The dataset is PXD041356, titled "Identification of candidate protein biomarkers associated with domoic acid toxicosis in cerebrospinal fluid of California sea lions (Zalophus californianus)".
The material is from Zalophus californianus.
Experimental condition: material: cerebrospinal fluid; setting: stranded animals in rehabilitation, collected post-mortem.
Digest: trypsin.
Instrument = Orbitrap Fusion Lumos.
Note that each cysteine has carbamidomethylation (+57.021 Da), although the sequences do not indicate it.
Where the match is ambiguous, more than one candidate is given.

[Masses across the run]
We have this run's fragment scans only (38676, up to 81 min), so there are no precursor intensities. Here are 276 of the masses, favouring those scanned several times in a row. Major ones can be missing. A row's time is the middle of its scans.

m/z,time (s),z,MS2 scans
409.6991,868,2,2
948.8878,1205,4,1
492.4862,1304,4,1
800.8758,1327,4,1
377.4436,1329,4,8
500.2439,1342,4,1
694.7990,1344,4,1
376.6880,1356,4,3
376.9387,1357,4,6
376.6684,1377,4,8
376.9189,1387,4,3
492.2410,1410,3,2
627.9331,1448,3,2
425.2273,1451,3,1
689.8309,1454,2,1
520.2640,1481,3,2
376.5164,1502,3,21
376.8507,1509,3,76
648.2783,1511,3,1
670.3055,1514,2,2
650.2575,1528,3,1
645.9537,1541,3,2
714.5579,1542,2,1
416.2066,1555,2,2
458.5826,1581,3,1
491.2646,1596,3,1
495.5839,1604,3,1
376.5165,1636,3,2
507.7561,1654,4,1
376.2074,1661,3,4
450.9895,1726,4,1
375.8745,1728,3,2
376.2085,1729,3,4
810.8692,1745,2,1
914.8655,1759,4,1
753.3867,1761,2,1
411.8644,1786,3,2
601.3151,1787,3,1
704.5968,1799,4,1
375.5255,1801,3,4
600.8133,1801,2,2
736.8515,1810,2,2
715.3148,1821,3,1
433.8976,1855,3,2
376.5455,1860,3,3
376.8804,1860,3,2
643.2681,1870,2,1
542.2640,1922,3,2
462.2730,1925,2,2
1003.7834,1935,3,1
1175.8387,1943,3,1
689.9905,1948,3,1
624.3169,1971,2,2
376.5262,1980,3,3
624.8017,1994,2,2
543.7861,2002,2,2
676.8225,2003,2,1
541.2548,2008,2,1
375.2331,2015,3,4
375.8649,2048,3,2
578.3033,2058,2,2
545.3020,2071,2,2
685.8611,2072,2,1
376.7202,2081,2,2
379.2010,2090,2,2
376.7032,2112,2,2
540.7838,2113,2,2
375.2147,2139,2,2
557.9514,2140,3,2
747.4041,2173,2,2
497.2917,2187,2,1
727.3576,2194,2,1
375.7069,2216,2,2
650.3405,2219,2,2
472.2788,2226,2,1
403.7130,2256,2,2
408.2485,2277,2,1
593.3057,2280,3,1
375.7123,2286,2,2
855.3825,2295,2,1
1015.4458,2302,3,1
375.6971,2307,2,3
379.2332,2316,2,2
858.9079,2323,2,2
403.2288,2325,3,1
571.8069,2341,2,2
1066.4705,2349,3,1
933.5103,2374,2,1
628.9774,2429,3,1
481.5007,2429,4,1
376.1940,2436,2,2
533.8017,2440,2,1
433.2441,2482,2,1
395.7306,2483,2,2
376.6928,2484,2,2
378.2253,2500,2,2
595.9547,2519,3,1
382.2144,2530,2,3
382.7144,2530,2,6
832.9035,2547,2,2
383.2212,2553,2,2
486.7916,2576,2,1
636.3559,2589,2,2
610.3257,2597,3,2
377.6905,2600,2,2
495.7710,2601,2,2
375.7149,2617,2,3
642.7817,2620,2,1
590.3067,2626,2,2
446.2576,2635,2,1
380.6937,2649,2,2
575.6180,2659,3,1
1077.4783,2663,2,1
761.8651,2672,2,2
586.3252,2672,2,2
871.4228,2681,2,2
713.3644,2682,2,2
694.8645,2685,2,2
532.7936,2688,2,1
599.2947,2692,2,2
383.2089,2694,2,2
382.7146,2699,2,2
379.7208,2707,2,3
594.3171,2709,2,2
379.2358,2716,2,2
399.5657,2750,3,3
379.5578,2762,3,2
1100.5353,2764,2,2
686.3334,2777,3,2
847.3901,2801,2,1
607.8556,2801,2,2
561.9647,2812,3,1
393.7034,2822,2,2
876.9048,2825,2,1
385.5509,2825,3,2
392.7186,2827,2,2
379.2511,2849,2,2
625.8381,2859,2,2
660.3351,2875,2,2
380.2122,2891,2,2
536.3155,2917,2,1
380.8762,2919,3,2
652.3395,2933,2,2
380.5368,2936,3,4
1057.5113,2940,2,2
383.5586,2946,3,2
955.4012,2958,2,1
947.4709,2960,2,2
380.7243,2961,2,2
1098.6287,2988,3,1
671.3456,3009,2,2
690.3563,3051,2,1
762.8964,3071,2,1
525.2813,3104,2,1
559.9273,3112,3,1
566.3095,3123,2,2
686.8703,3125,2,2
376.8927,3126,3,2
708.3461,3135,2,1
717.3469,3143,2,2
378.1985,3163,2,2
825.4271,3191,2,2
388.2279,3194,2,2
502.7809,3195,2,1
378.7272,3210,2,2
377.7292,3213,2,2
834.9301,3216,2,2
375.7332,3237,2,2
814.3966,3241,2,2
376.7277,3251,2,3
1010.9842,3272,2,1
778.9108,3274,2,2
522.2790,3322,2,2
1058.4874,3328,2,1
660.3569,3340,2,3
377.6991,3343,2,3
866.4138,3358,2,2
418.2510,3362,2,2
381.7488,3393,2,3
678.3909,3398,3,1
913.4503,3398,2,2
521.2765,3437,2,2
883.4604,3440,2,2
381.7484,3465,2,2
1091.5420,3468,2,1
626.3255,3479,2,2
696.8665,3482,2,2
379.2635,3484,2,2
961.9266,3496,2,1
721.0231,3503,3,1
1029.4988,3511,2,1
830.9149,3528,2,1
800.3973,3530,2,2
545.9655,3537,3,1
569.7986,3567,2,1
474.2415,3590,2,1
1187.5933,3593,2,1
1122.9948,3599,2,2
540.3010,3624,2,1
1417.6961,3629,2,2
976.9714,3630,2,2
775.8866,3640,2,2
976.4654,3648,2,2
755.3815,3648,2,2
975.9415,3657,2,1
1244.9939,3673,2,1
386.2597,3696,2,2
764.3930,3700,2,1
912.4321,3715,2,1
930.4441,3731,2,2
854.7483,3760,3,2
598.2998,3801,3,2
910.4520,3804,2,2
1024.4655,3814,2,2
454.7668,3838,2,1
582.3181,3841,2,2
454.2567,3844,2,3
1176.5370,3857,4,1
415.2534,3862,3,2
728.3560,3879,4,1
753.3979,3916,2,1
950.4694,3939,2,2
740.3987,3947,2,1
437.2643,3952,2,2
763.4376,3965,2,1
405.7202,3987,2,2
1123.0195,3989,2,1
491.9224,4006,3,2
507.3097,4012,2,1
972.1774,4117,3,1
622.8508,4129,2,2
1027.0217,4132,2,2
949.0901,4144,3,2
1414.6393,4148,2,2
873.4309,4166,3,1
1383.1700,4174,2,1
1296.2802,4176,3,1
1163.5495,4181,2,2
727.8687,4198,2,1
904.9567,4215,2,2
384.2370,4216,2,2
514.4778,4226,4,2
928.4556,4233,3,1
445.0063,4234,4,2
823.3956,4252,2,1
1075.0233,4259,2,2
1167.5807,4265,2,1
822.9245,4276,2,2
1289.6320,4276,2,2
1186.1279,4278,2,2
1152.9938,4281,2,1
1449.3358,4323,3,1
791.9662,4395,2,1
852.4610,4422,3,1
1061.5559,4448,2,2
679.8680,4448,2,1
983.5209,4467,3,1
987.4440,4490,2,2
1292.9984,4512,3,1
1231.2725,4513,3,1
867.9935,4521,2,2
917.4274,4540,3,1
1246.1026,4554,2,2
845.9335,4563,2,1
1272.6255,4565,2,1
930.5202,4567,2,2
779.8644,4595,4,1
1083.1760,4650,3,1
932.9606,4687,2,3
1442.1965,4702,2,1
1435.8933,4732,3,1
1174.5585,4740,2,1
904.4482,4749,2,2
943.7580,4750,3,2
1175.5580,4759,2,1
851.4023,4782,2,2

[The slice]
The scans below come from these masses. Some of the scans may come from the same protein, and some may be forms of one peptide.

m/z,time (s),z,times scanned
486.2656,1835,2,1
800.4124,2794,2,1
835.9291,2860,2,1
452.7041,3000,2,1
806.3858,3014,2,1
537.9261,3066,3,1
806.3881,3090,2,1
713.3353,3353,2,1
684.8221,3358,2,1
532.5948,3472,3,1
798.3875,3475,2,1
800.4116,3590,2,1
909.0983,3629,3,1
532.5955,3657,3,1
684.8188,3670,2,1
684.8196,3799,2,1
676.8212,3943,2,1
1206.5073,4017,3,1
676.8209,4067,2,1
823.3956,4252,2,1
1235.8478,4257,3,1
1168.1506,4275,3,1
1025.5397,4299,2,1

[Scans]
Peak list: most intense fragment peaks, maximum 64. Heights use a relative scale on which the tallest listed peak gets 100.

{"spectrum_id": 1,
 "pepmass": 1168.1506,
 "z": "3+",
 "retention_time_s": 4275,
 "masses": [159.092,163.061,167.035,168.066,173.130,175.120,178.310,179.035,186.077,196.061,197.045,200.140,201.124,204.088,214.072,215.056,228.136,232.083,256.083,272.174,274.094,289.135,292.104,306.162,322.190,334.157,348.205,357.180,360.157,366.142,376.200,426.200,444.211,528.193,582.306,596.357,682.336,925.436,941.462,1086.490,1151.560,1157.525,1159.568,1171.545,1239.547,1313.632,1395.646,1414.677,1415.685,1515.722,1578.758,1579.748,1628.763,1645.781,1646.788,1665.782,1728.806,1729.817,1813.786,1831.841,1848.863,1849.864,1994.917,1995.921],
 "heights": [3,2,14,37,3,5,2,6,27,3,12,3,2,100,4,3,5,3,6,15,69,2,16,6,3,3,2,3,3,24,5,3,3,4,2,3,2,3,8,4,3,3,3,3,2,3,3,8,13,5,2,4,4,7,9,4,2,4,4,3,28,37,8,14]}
Sequence: WFTSGLASN[+1856.6556]SSWFR, 90%
Peaks accounted for:
175.12,y1 +R
322.19,y2 +F
682.34,y5 +SSW
334.16,b2 +WF
306.16,a2
168.07,ox HexNAc-2H2O
186.08,ox HexNAc-H2O
204.09,ox HexNAc
274.09,ox NeuAc-H2O
292.10,ox NeuAc
366.14,ox HexHexNAc
528.19,ox Hex2HexNAc
1645.78,Y0
1848.86,Y1
1994.92,Y1+Fuc
159.09,imm. W
1646.79,Y0 isotope
1849.86,Y1 isotope
1995.92,Y1+Fuc isotope

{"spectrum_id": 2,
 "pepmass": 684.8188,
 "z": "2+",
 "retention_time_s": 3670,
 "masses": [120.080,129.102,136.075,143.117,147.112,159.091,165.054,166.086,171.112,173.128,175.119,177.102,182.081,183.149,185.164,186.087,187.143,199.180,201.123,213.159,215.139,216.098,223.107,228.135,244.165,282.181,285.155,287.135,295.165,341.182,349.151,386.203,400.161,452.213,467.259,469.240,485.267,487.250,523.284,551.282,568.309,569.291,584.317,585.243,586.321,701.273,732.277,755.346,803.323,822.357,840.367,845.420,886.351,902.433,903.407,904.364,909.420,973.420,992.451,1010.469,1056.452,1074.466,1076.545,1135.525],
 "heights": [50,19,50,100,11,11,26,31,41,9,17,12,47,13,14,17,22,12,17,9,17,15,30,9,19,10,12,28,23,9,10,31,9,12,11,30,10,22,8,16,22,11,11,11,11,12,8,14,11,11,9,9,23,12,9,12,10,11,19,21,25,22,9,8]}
Sequence: GLGQDFHM[+15.9949]ATLY, 99%
Peaks accounted for:
182.08,y1 +Y
295.17,y2 +L
171.11,b2 +GL
228.14,b3 +G
755.35,b7
973.42,b9 +M[+15.9949]A
1074.47,b10 +T
909.42,b9-64
1010.47,b10-64
1056.45,b10-18
143.12,a2
400.16,DFH internal
120.08,imm. F
136.08,imm. Y

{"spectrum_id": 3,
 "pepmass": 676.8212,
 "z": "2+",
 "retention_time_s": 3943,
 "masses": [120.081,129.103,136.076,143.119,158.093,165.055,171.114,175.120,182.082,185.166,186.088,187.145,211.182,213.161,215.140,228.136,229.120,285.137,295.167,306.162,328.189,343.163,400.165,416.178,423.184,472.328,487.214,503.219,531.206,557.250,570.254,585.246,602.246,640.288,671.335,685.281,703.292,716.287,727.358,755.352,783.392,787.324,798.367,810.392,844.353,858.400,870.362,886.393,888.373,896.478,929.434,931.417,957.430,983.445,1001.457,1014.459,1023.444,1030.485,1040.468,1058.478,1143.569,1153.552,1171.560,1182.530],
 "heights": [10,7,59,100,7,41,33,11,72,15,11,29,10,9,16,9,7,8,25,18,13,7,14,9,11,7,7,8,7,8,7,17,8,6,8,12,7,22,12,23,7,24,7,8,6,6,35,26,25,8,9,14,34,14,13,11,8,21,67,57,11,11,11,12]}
Compared with scan 2, the neutral mass is about 16.00 Da lighter. Shared peaks include that scan's b2, b3, b7, y1 and y2. Shifted by that mass: scan 2's b9 to 957.43, b10 to 1058.48.
Sequence: GLGQDFHMATLY, 99%
Peaks accounted for:
182.08,y1 +Y
295.17,y2 +L
1182.53,y10
171.11,b2 +GL
228.14,b3 +G
755.35,b7
886.39,b8 +M
957.43,b9 +A
1058.48,b10 +T
1171.56,b11 +L
1040.47,b10-18
1153.55,b11-18
143.12,a2
727.36,a7
858.40,a8
929.43,a9
1030.49,a10
1143.57,a11
158.09,GQ-28 internal
186.09,GQ internal
187.15,TL-28 internal
215.14,TL internal
285.14,FH internal
400.17,DFH internal
416.18,FHM internal
487.21,FHMA internal
531.21,DFHM internal
120.08,imm. F
136.08,imm. Y

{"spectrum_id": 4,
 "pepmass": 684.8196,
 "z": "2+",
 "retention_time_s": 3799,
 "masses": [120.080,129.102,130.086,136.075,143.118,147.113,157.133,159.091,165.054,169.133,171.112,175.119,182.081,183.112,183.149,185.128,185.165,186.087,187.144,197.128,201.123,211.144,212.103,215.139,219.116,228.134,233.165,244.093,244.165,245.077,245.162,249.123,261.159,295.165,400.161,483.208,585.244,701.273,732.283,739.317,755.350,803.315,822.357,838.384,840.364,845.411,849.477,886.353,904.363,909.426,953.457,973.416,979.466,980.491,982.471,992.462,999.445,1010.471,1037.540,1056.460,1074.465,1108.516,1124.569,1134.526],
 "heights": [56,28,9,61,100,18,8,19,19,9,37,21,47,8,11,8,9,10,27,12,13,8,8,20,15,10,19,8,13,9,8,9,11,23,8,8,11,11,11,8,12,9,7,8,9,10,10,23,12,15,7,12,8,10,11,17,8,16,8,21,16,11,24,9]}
Same precursor as scan 2, but 2 min later. The peaks in common include scan 2's b2, b3, b7, b9, b10, y1 and y2.
Sequence: GLGQDFHM[+15.9949]ATLY, 99%
Peaks accounted for:
182.08,y1 +Y
295.17,y2 +L
171.11,b2 +GL
228.13,b3 +G
755.35,b7
973.42,b9 +M[+15.9949]A
1074.47,b10 +T
1134.53,y10-64
838.38,b8-64
1010.47,b10-64
1056.46,b10-18
143.12,a2
400.16,DFH internal
120.08,imm. F
136.08,imm. Y

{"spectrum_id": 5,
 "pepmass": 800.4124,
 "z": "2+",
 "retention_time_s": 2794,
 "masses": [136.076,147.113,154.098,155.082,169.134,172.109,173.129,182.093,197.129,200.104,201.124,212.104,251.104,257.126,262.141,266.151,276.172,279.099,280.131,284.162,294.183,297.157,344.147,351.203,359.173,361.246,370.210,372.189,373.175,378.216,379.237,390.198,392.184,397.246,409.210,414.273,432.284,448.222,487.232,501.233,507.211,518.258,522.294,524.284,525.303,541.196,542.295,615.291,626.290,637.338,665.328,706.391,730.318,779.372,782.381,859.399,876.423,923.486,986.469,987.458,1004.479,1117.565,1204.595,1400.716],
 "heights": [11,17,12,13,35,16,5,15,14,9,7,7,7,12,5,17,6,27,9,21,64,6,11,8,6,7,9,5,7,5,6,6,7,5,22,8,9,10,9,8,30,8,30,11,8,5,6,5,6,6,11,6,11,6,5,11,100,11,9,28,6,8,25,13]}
Sequence: QAPVSLQPNFQQDK, 99%
Peaks accounted for:
147.11,y1 +K
262.14,y2 +D
390.20,y3 +Q
518.26,y4 +Q
665.33,y5 +F
779.37,y6 +N
876.42,y7 +P
1004.48,y8 +Q
1117.57,y9 +L
1204.60,y10 +S
1400.72,y12 +PV
200.10,b2 +QA
297.16,b3 +P
372.19,y3-18
373.18,y3-17
501.23,y4-17
859.40,y7-17
986.47,y8-18
987.46,y8-17
182.09,b2-18
280.13,b3-17
378.22,b4-18
706.39,b7-18
172.11,a2
266.15,PVS-18 internal
284.16,PVS internal
359.17,PNF internal
397.25,PVSL internal
487.23,QPNF internal
525.30,PVSLQ internal
615.29,PNFQQ internal
730.32,PNFQQD internal

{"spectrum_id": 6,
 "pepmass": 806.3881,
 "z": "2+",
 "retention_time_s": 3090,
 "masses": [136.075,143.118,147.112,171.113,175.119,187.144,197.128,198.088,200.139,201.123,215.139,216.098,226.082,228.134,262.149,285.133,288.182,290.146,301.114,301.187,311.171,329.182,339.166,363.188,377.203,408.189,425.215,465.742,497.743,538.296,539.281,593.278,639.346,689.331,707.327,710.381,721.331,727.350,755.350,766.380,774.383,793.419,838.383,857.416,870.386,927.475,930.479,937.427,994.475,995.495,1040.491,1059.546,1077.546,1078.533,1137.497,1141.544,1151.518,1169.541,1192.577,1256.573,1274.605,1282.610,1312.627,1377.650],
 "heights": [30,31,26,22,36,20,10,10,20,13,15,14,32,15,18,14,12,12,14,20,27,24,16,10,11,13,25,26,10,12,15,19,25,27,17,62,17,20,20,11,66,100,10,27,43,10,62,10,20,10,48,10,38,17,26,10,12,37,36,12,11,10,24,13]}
Relative to scan 4, the neutral mass is about 243.14 Da heavier. Recurring here: that scan's b2, b3 and b7. Moved by the same mass: that scan's y1 to 425.22 (y3 here), y2 to 538.30 (y4 here).
Sequence: GLGQDFHM[+15.9949]ATLYSR, 99%
Peaks accounted for:
175.12,y1 +R
262.15,y2 +S
425.22,y3 +Y
538.30,y4 +L
639.35,y5 +T
710.38,y6 +A
857.42,y7 +M[+15.9949]
994.48,y8 +H
497.74,y8^2+
1141.54,y9 +F
1256.57,y10 +D
721.33,y12^2+ +GQ
171.11,b2 +GL
228.13,b3 +G
755.35,b7
408.19,y3-17
793.42,y7-64
930.48,y8-64
465.74,y8-64^2+
1077.55,y9-64
1192.58,y10-64
1377.65,y12-64
689.33,y12-64^2+
339.17,b4-17
838.38,b8-64
1169.54,b11-18
143.12,a2
200.14,a3
727.35,a7
774.38,prec-64^2+
301.11,GQD internal
136.08,imm. Y
Likely also present: LTNLEGIYNSETEK/2 at m/z 805.90, with y1 147.11, b2 215.14, b3 329.18, y3 377.20, y5 593.28, y7 870.39, y9 1040.49, y11 1282.61

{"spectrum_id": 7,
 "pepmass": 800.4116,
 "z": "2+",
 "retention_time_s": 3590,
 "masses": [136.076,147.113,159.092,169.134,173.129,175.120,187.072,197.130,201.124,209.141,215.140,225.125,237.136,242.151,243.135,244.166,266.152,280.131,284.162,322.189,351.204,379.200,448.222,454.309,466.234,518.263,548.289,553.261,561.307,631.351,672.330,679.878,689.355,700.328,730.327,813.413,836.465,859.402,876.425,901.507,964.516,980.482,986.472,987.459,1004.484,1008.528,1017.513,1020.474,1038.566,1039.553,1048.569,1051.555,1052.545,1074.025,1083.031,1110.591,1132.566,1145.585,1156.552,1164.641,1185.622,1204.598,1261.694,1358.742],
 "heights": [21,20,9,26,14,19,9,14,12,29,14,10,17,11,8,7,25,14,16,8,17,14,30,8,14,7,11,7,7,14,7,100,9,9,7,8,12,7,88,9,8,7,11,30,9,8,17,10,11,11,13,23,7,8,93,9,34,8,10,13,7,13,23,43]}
Same precursor as scan 5, but 13 min later. Recurring here: that scan's y1, y4, y7, y8 and y10.
Sequence: QAPVSLQPNFQQDK, 90%
Peaks accounted for:
147.11,y1 +K
518.26,y4 +QQD
876.43,y7 +PNF
1004.48,y8 +Q
1204.60,y10 +SL
859.40,y7-17
986.47,y8-18
987.46,y8-17
280.13,b3-17
379.20,b4-17
466.23,b5-17
266.15,PVS-18 internal
284.16,PVS internal

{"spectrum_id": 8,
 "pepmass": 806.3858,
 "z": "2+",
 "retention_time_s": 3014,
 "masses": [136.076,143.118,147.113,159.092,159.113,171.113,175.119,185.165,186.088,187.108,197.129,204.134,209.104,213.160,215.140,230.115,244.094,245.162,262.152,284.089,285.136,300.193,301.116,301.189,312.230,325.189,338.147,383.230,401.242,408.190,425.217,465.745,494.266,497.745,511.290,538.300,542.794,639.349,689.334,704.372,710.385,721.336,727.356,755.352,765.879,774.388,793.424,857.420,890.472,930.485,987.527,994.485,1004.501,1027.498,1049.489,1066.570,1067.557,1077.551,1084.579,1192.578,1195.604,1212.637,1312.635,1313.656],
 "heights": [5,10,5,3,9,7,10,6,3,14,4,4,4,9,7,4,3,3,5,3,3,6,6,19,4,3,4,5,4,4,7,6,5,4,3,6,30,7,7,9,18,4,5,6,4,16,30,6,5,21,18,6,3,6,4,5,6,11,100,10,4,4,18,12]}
The same precursor as scan 6. Recurring here: scan 6's y3, y4, y5, y6, y7, y8, y8^2+ and y12^2+.
Sequence: GLGQDFHM[+15.9949]ATLYSR, 99%
Peaks accounted for:
175.12,y1 +R
262.15,y2 +S
425.22,y3 +Y
538.30,y4 +L
639.35,y5 +T
710.39,y6 +A
857.42,y7 +M[+15.9949]
994.49,y8 +H
497.75,y8^2+
721.34,y12^2+
171.11,b2 +GL
755.35,b7
408.19,y3-17
793.42,y7-64
930.49,y8-64
465.75,y8-64^2+
1077.55,y9-64
1192.58,y10-64
689.33,y12-64^2+
143.12,a2
727.36,a7
774.39,prec-64^2+
136.08,imm. Y

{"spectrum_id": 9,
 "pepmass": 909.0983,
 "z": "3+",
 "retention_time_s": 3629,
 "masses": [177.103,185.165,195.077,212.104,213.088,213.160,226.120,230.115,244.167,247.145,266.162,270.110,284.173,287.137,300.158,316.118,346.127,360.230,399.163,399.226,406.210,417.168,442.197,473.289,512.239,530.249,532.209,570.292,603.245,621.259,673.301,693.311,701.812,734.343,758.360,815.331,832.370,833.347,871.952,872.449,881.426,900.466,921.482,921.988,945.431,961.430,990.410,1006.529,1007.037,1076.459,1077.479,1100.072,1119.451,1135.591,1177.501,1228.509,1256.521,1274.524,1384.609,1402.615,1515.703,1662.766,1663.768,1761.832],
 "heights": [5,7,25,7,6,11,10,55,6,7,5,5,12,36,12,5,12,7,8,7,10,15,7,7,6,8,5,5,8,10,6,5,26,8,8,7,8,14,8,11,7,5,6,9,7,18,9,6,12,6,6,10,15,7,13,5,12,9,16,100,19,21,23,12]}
Sequence: TQGFTEDAIVFLPQTDKCMEEHK selected as M+1, 99%
Peaks accounted for:
284.17,y2 +HK
673.30,y5 +MEE
417.17,y6^2+ +C
961.43,y7 +K
1076.46,y8 +D
1177.50,y9 +T
1402.62,y11 +PQ
701.81,y11^2+
1515.70,y12 +L
758.36,y12^2+
1662.77,y13 +F
1761.83,y14 +V
881.43,y14^2+
230.12,b2 +TQ
287.14,b3 +G
266.16,y2-18
815.33,y6-18
1384.61,y11-18
212.10,b2-18
213.09,b2-17
270.11,b3-17
833.35,b8-17
945.43,b9-18
185.17,IV-28 internal
213.16,IV internal
226.12,PQ internal
247.15,VF internal
300.16,DAI internal
316.12,EDA internal
346.13,TED internal
360.23,IVF internal
399.23,DAIV internal
442.20,PQTD internal
570.29,PQTDK internal
1663.77,y13 isotope

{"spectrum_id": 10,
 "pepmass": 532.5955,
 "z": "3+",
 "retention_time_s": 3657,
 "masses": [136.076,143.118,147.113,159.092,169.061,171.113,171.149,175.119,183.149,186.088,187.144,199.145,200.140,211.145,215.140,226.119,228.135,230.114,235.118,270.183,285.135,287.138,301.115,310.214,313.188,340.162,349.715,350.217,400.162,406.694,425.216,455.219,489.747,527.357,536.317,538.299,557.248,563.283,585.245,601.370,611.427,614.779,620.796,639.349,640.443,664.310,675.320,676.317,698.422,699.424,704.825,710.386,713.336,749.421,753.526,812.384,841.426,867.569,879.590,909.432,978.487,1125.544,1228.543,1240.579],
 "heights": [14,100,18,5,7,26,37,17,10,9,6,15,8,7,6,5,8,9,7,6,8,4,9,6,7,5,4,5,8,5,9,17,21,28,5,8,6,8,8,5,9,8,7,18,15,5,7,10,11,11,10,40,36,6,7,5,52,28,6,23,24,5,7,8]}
Relative to scan 8, the neutral mass is about 15.99 Da lighter. Shared peaks include scan 8's b2, y1, y3, y4, y5 and y6. Shifted by that mass, divided by the ion's charge: scan 8's y7 to 841.43, y8 to 978.49, y8^2+ to 489.75, y12^2+ to 713.34.
Sequence: GLGQDFHMATLYSR, 99%
Peaks accounted for:
175.12,y1 +R
425.22,y3 +YS
538.30,y4 +L
639.35,y5 +T
710.39,y6 +A
841.43,y7 +M
978.49,y8 +H
489.75,y8^2+
1125.54,y9 +F
563.28,y9^2+
1240.58,y10 +D
620.80,y10^2+
713.34,y12^2+ +GQ
171.11,b2 +GL
228.14,b3 +G
676.32,y11-17^2+
704.83,y12-17^2+
143.12,a2
200.14,a3
186.09,GQ internal
187.14,TL-28 internal
215.14,TL internal
285.14,FH internal
301.12,GQD internal
400.16,DFH internal
136.08,imm. Y
Likely also present: AVVVGFDPHFSYMK/3 at m/z 532.93, with y1 147.11, b3 270.18, y5 675.32, y6 812.38, y7 909.43, y10 1228.54

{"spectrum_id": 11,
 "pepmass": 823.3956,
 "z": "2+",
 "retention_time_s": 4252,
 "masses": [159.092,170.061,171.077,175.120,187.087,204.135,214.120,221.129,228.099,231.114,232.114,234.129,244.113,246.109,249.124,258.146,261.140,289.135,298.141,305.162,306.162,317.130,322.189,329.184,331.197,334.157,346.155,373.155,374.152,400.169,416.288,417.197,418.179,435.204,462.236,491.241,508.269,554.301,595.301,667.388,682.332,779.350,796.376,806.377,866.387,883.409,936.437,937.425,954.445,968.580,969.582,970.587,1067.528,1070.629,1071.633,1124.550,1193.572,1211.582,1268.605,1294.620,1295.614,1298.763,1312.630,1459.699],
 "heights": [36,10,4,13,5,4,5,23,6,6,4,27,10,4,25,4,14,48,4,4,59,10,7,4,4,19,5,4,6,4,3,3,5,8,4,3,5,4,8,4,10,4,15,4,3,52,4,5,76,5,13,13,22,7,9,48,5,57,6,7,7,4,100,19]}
Sequence: WFTSGLASNSSWFR, 99%
Peaks accounted for:
175.12,y1 +R
322.19,y2 +F
508.27,y3 +W
595.30,y4 +S
682.33,y5 +S
796.38,y6 +N
883.41,y7 +S
954.45,y8 +A
1067.53,y9 +L
1124.55,y10 +G
1211.58,y11 +S
1312.63,y12 +T
1459.70,y13 +F
334.16,b2 +WF
435.20,b3 +T
305.16,y2-17
491.24,y3-17
779.35,y6-17
866.39,y7-17
936.44,y8-18
937.43,y8-17
1193.57,y11-18
1294.62,y12-18
1295.61,y12-17
417.20,b3-18
306.16,a2
221.13,FT-28 internal
228.10,TSG-18 internal
231.11,FT-18 internal
246.11,TSG internal
249.12,FT internal
258.15,SGL internal
329.18,SGLA internal
159.09,imm. W

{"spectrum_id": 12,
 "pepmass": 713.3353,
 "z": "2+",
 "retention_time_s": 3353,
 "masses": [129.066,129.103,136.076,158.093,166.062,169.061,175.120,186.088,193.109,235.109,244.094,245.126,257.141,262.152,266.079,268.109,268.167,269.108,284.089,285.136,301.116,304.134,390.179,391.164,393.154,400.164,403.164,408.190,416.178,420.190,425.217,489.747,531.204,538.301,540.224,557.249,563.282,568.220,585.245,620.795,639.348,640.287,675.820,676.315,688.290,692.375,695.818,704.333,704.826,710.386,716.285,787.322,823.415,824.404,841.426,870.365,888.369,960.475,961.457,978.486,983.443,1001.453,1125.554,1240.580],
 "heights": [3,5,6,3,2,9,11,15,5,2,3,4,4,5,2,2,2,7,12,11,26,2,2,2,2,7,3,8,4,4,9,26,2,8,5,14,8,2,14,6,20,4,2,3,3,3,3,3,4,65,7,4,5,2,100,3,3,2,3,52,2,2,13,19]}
Compared with scan 10, the neutral mass is about 170.11 Da lighter. Recurring here: that scan's y6, y7, y8, y8^2+, y9, y9^2+, y10 and y10^2+.
Sequence: GQDFHMATLYSR, 99%
Peaks accounted for:
175.12,y1 +R
262.15,y2 +S
425.22,y3 +Y
538.30,y4 +L
639.35,y5 +T
710.39,y6 +A
841.43,y7 +M
978.49,y8 +H
489.75,y8^2+
1125.55,y9 +F
563.28,y9^2+
1240.58,y10 +D
620.80,y10^2+
186.09,b2 +GQ
301.12,b3 +D
585.25,b5 +FH
716.29,b6 +M
787.32,b7 +A
888.37,b8 +T
1001.45,b9 +L
245.13,y2-17
408.19,y3-17
692.38,y6-18
823.42,y7-18
824.40,y7-17
960.48,y8-18
961.46,y8-17
675.82,y11-18^2+
676.32,y11-17^2+
169.06,b2-17
284.09,b3-17
568.22,b5-17
870.37,b8-18
983.44,b9-18
158.09,a2
557.25,a5
688.29,a6
704.33,prec-18^2+
704.83,prec-17^2+
244.09,QD internal
257.14,FH-28 internal
269.11,HM internal
285.14,FH internal
304.13,MAT internal
391.16,QDF internal
400.16,DFH internal
416.18,FHM internal
531.20,DFHM internal
136.08,imm. Y

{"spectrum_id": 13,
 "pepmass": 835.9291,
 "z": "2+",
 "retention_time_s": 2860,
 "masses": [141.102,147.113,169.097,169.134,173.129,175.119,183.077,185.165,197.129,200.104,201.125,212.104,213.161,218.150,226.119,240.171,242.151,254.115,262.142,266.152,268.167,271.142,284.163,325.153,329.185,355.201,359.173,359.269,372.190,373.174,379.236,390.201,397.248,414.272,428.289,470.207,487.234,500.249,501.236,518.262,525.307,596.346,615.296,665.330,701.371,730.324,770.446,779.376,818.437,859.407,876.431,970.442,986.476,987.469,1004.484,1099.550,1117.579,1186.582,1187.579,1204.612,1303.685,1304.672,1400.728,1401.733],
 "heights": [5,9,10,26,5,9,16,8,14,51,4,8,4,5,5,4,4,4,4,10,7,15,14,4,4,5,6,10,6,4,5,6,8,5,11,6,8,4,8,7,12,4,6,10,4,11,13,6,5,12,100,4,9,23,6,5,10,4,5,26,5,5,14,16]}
Compared with scan 5, the neutral mass is about 71.03 Da heavier. Shared peaks include scan 5's y4, y5, y6, y7, y8, y9, y10 and y12. Shifted by that mass: scan 5's b2 to 271.14 (b3 here).
Sequence: AQAPVSLQPNFQQDK, 99%
Peaks accounted for:
147.11,y1 +K
262.14,y2 +D
390.20,y3 +Q
518.26,y4 +Q
665.33,y5 +F
779.38,y6 +N
876.43,y7 +P
1004.48,y8 +Q
1117.58,y9 +L
1204.61,y10 +S
1303.69,y11 +V
1400.73,y12 +P
200.10,b2 +AQ
271.14,b3 +A
372.19,y3-18
373.17,y3-17
500.25,y4-18
501.24,y4-17
859.41,y7-17
986.48,y8-18
987.47,y8-17
1099.55,y9-18
1186.58,y10-18
1187.58,y10-17
183.08,b2-17
254.12,b3-17
141.10,AP-28 internal
169.10,AP internal
169.13,PV-28 internal
173.13,SL-28 internal
197.13,PV internal
201.13,SL internal
212.10,PN internal
226.12,QP internal
242.15,LQ internal
266.15,PVS-18 internal
268.17,APV internal
284.16,PVS internal
329.19,SLQ internal
355.20,APVS internal
359.17,PNF internal
397.25,PVSL internal
487.23,QPNF internal
525.31,PVSLQ internal
615.30,PNFQQ internal
730.32,PNFQQD internal
1401.73,y12 isotope

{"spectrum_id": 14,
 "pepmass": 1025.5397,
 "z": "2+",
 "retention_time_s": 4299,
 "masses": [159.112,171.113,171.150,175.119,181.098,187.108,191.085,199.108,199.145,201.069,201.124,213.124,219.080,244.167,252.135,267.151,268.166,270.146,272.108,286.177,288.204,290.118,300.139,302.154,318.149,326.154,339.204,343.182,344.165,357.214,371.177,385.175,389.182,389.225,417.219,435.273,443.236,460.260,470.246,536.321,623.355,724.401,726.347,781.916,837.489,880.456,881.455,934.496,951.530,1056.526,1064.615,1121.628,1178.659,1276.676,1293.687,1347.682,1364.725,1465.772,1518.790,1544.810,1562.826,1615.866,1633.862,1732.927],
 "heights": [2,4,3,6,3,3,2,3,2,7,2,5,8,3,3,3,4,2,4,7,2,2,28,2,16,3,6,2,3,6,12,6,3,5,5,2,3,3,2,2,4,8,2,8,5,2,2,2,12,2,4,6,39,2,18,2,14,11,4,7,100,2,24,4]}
Sequence: MSVVAPTADGGLNLTSTFLR, 99%
Peaks accounted for:
175.12,y1 +R
288.20,y2 +L
435.27,y3 +F
536.32,y4 +T
623.36,y5 +S
724.40,y6 +T
837.49,y7 +L
951.53,y8 +N
1064.62,y9 +L
1121.63,y10 +G
1178.66,y11 +G
1293.69,y12 +D
1364.73,y13 +A
1465.77,y14 +T
1562.83,y15 +P
781.92,y15^2+
1633.86,y16 +A
1732.93,y17 +V
219.08,b2 +MS
318.15,b3 +V
417.22,b4 +V
934.50,y8-17
1544.81,y15-18
201.07,b2-18
300.14,b3-18
470.25,b5-18
191.09,a2
389.23,a4
159.11,SV-28 internal
171.11,VA internal
171.15,VV-28 internal
181.10,PT-18 internal
187.11,SV internal
199.11,PT internal
199.15,VV internal
252.14,APT-18 internal
268.17,VAP internal
270.15,APT internal
286.18,SVV internal
357.21,SVVA internal
385.18,PTAD internal

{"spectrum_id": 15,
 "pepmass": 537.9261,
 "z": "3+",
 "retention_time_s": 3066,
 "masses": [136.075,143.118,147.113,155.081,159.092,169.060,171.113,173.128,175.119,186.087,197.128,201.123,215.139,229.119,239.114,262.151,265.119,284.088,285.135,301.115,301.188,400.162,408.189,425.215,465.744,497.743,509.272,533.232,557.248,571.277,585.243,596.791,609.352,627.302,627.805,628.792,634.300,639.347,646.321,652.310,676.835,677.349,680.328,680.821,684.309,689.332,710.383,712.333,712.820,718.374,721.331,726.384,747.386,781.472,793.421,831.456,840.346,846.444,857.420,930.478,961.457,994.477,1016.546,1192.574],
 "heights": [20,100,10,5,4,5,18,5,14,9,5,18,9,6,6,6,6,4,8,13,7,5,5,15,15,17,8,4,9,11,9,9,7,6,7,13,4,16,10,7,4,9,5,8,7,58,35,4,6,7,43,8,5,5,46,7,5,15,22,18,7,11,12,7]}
The same neutral mass as scan 8, in a different charge state. Shared peaks include scan 8's y2, y3, y5, y6, y7, y8, y8^2+ and y12^2+.
Sequence: GLGQDFHM[+15.9949]ATLYSR, 99%
Peaks accounted for:
175.12,y1 +R
262.15,y2 +S
425.22,y3 +Y
639.35,y5 +TL
710.38,y6 +A
857.42,y7 +M[+15.9949]
994.48,y8 +H
497.74,y8^2+
571.28,y9^2+ +F
628.79,y10^2+ +D
721.33,y12^2+ +GQ
171.11,b2 +GL
408.19,y3-17
793.42,y7-64
930.48,y8-64
465.74,y8-64^2+
1192.57,y10-64
596.79,y10-64^2+
684.31,y11-17^2+
689.33,y12-64^2+
712.82,y12-17^2+
143.12,a2
186.09,GQ internal
197.13,TL-18 internal
215.14,TL internal
285.14,FH internal
301.12,GQD internal
400.16,DFH internal
136.08,imm. Y

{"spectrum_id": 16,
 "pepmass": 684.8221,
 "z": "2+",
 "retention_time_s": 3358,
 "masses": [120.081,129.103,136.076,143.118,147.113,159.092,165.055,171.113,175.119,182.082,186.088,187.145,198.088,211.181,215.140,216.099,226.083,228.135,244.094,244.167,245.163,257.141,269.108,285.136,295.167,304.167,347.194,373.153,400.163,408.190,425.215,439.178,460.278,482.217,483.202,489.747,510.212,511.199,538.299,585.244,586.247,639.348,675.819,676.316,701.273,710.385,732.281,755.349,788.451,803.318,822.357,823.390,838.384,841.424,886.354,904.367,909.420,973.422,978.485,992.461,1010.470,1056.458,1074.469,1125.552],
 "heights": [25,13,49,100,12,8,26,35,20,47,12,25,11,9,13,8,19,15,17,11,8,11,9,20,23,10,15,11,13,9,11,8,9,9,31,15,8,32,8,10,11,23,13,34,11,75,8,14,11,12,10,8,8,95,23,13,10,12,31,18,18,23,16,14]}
Relative to scan 12, this peptide measures about 57.03 Da lighter. Shared peaks include that scan's y3, y4, y5, y6, y7, y8, y8^2+ and y9. Moved by the same mass: scan 12's b3 to 244.09 (b2 here).
Sequence: QDFHMATLYSR, 99%
Peaks accounted for:
175.12,y1 +R
425.22,y3 +YS
538.30,y4 +L
639.35,y5 +T
710.39,y6 +A
841.42,y7 +M
978.49,y8 +H
489.75,y8^2+
1125.55,y9 +F
244.09,b2 +QD
408.19,y3-17
226.08,b2-18
373.15,b3-18
510.21,b4-18
511.20,b4-17
216.10,a2
675.82,prec-18^2+
676.32,prec-17^2+
187.15,TL-28 internal
215.14,TL internal
257.14,FH-28 internal
269.11,HM internal
285.14,FH internal
400.16,DFH internal
120.08,imm. F
136.08,imm. Y

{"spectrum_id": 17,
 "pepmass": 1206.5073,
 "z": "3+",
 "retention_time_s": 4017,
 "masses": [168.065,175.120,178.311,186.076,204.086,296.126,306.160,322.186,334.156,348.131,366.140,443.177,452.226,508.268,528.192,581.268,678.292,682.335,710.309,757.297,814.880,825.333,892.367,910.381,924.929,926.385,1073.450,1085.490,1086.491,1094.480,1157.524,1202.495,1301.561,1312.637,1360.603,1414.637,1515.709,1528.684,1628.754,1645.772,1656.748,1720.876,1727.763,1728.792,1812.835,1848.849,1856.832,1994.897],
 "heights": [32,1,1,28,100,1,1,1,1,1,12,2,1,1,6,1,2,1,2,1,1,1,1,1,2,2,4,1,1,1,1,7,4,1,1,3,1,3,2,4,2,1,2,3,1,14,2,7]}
Sequence: WFTSGLASN[+1971.7189]SSWFR, 90%
Peaks accounted for:
175.12,y1 +R
322.19,y2 +F
508.27,y3 +W
682.34,y5 +SS
1312.64,y12
334.16,b2 +WF
306.16,a2
168.07,ox HexNAc-2H2O
186.08,ox HexNAc-H2O
204.09,ox HexNAc
366.14,ox HexHexNAc
528.19,ox Hex2HexNAc
924.93,Y1^2+
1645.77,Y0
1848.85,Y1

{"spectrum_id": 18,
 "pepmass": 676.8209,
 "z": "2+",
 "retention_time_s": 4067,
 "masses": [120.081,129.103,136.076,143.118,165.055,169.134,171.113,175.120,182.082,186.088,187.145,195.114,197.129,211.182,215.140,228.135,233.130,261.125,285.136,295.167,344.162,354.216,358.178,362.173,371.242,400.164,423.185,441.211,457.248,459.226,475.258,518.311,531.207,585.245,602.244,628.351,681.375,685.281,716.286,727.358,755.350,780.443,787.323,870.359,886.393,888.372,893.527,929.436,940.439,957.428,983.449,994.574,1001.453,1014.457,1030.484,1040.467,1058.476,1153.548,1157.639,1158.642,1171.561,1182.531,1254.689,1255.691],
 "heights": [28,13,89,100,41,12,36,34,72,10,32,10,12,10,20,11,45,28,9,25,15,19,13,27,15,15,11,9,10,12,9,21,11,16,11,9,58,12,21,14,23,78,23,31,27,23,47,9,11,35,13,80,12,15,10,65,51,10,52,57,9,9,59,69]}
The same precursor as scan 3, but 2 min later. Shared peaks include that scan's b7, b8, b9, b10, b11, y1, y2 and y10.
Sequence: GLGQDFHMATLY, 99%
Peaks accounted for:
182.08,y1 +Y
295.17,y2 +L
1182.53,y10
171.11,b2 +GL
228.14,b3 +G
755.35,b7
886.39,b8 +M
957.43,b9 +A
1058.48,b10 +T
1171.56,b11 +L
1040.47,b10-18
1153.55,b11-18
143.12,a2
727.36,a7
929.44,a9
1030.48,a10
400.16,DFH internal
531.21,DFHM internal
120.08,imm. F
136.08,imm. Y

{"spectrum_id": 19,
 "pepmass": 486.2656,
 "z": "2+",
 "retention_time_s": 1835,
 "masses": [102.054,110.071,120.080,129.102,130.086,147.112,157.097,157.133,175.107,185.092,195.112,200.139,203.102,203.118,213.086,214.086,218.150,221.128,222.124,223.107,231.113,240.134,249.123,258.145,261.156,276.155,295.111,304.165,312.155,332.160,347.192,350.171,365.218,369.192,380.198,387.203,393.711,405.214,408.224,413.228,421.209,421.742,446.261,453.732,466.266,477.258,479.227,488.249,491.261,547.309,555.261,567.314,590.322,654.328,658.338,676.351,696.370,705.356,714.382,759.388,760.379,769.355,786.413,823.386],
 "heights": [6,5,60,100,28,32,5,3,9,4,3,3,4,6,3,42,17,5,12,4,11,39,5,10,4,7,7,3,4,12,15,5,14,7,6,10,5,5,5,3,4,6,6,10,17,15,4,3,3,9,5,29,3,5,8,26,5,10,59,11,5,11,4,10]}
Sequence: EKFTTFAK, 99%
Peaks accounted for:
147.11,y1 +K
218.15,y2 +A
365.22,y3 +F
466.27,y4 +T
567.31,y5 +T
714.38,y6 +F
421.74,y7^2+ +K
258.15,b2 +EK
405.21,b3 +F
129.10,y1-18
130.09,y1-17
200.14,y2-18
696.37,y6-18
413.23,y7-17^2+
240.13,b2-18
387.20,b3-18
488.25,b4-18
102.05,a1
477.26,prec-18^2+
175.11,TT-28 internal
185.09,TT-18 internal
203.10,TT internal
221.13,FT-28 internal
231.11,FT-18 internal
249.12,FT internal
332.16,FTT-18 internal
350.17,FTT internal
421.21,TTFA internal
120.08,imm. F
Likely also present: FM[+15.9949]ETVAEK/2 at m/z 485.73, with y2 276.16, b2 295.11, y3 347.19, y4 446.26, y5 547.31, y6 676.35, y7 823.39

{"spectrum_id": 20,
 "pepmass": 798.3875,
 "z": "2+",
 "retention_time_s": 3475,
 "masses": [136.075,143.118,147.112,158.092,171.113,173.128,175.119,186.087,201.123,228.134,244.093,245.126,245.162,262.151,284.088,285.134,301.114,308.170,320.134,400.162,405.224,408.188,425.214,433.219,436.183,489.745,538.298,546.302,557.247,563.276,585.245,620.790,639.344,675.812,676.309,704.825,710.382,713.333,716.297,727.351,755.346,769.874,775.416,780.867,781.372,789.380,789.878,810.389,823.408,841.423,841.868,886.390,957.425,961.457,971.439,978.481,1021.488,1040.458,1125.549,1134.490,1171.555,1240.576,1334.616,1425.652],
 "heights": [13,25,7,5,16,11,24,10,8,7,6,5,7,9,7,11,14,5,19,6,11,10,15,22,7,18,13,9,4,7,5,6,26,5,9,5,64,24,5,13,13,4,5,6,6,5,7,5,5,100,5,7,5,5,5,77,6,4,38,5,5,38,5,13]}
The same neutral mass as scan 10, in a different charge state, but 3 min earlier. The peaks in common include that scan's y7, y8, y8^2+, y9, y9^2+, y10, y10^2+ and y12^2+.
Sequence: GLGQDFHMATLYSR, 99%
Peaks accounted for:
175.12,y1 +R
262.15,y2 +S
425.21,y3 +Y
538.30,y4 +L
639.34,y5 +T
710.38,y6 +A
841.42,y7 +M
978.48,y8 +H
489.75,y8^2+
1125.55,y9 +F
563.28,y9^2+
1240.58,y10 +D
620.79,y10^2+
1425.65,y12 +GQ
713.33,y12^2+
769.87,y13^2+ +L
171.11,b2 +GL
228.13,b3 +G
755.35,b7
886.39,b8 +M
957.43,b9 +A
1171.56,b11 +TL
1334.62,b12 +Y
158.09,y1-17
245.13,y2-17
408.19,y3-17
823.41,y7-18
961.46,y8-17
675.81,y11-18^2+
676.31,y11-17^2+
704.83,y12-17^2+
1040.46,b10-18
143.12,a2
727.35,a7
789.38,prec-18^2+
789.88,prec-17^2+
186.09,GQ internal
244.09,QD internal
285.13,FH internal
301.11,GQD internal
400.16,DFH internal
136.08,imm. Y

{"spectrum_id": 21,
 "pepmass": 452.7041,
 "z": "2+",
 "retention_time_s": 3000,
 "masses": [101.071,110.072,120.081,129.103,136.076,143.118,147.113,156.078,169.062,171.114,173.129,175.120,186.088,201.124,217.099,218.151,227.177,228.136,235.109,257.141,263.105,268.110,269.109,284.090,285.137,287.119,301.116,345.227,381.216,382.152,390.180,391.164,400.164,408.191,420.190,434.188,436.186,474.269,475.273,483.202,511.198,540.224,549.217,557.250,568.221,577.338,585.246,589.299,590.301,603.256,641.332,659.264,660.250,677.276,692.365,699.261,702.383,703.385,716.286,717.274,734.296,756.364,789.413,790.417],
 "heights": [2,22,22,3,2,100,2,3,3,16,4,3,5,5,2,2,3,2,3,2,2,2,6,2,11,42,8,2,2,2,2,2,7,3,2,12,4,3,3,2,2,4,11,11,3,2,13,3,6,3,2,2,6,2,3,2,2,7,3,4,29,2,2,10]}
Against scan 18, the neutral mass is about 448.23 Da lighter. Shared peaks include scan 18's b2 and b3. Shifted by that mass: that scan's y10 to 734.30 (y6 here).
Sequence: GLGQDFHM, 99%
Peaks accounted for:
287.12,y2 +HM
434.19,y3 +F
549.22,y4 +D
677.28,y5 +Q
734.30,y6 +G
171.11,b2 +GL
228.14,b3 +G
269.11,y2-18
659.26,y5-18
660.25,y5-17
716.29,y6-18
717.27,y6-17
143.12,a2
186.09,GQ internal
235.11,DF-28 internal
257.14,FH-28 internal
263.11,DF internal
285.14,FH internal
301.12,GQD internal
391.16,QDF internal
400.16,DFH internal
101.07,imm. Q
110.07,imm. H
120.08,imm. F

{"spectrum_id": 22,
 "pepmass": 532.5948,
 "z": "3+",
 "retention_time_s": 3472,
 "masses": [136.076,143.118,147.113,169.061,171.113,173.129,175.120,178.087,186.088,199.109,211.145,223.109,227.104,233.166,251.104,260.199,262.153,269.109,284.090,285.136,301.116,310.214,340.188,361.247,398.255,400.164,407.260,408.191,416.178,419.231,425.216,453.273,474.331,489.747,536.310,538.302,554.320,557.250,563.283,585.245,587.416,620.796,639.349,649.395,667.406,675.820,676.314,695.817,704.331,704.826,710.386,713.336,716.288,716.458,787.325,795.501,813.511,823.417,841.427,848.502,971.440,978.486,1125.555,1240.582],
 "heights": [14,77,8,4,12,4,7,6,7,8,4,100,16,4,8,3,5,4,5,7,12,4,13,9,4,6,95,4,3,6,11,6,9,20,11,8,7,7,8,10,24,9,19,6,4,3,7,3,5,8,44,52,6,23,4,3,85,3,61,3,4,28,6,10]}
The same precursor as scan 10, but 3 min earlier. The peaks in common include that scan's y7, y8, y8^2+, y9, y9^2+, y10, y10^2+ and y12^2+.
Sequence: GLGQDFHMATLYSR, 99%
Peaks accounted for:
175.12,y1 +R
262.15,y2 +S
425.22,y3 +Y
538.30,y4 +L
639.35,y5 +T
710.39,y6 +A
841.43,y7 +M
978.49,y8 +H
489.75,y8^2+
1125.56,y9 +F
563.28,y9^2+
1240.58,y10 +D
620.80,y10^2+
713.34,y12^2+ +GQ
171.11,b2 +GL
408.19,y3-17
823.42,y7-18
675.82,y11-18^2+
676.31,y11-17^2+
704.33,y12-18^2+
704.83,y12-17^2+
143.12,a2
186.09,GQ internal
223.11,YS-28 internal
251.10,YS internal
269.11,HM internal
285.14,FH internal
301.12,GQD internal
400.16,DFH internal
416.18,FHM internal
136.08,imm. Y

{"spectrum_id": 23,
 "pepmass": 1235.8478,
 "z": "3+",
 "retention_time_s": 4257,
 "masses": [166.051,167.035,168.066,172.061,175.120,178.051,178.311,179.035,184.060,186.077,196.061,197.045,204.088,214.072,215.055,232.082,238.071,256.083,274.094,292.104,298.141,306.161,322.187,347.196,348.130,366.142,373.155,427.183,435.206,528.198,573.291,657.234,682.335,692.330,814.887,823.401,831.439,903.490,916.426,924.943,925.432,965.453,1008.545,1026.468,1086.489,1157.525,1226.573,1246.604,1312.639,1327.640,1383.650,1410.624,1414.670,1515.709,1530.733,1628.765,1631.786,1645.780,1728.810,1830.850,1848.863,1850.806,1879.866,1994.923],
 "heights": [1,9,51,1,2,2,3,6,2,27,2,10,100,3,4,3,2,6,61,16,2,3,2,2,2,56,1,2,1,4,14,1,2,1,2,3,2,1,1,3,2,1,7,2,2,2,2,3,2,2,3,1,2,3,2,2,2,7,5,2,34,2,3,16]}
Sequence: WFTSGLASN[+2059.7349]SSWFR, 90%
Peaks accounted for:
175.12,y1 +R
322.19,y2 +F
682.34,y5 +SSW
1312.64,y12
435.21,b3 +WFT
306.16,a2
168.07,ox HexNAc-2H2O
186.08,ox HexNAc-H2O
204.09,ox HexNAc
274.09,ox NeuAc-H2O
292.10,ox NeuAc
366.14,ox HexHexNAc
528.20,ox Hex2HexNAc
657.23,ox HexHexNAcNeuAc
823.40,Y0^2+
924.94,Y1^2+
1026.47,Y2^2+
1645.78,Y0
1848.86,Y1
1994.92,Y1+Fuc

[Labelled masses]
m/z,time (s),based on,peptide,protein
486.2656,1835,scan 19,EKFTTFAK,PTGDS
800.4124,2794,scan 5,QAPVSLQPNFQQDK,PTGDS
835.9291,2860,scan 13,AQAPVSLQPNFQQDK,PTGDS
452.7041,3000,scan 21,GLGQDFHM,PTGDS
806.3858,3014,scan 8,GLGQDFHM[+15.9949]ATLYSR,PTGDS
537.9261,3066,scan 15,GLGQDFHM[+15.9949]ATLYSR,PTGDS
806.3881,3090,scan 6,GLGQDFHM[+15.9949]ATLYSR,PTGDS
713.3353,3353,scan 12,GQDFHMATLYSR,PTGDS
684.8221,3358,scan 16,QDFHMATLYSR,PTGDS
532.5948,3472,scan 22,GLGQDFHMATLYSR,PTGDS
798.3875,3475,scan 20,GLGQDFHMATLYSR,PTGDS
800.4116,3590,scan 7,QAPVSLQPNFQQDK,PTGDS
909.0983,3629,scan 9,TQGFTEDAIVFLPQTDKCMEEHK selected as M+1,PTGDS
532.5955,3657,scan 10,GLGQDFHMATLYSR,PTGDS
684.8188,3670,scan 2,GLGQDFHM[+15.9949]ATLY,PTGDS
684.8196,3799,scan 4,GLGQDFHM[+15.9949]ATLY,PTGDS
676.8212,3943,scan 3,GLGQDFHMATLY,PTGDS
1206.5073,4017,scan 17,WFTSGLASN[+1971.7189]SSWFR,PTGDS
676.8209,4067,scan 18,GLGQDFHMATLY,PTGDS
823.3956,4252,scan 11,WFTSGLASNSSWFR,PTGDS
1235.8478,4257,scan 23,WFTSGLASN[+2059.7349]SSWFR,PTGDS
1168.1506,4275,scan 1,WFTSGLASN[+1856.6556]SSWFR,PTGDS
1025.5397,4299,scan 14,MSVVAPTADGGLNLTSTFLR,PTGDS

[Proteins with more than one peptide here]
- Scans 1, 2, 3, 4, 5, 6, 7, 8, 9, 10, 11, 12, 13, 14, 15, 16, 17, 18, 19, 20, 21, 22 and 23: 11 peptides of Prostaglandin-H2 D-isomerase (PTGDS, A0A6J2EY39). These scans cover residues 24-38, 43-56, 66-85, 138-151 and 161-191 of its 191 residues.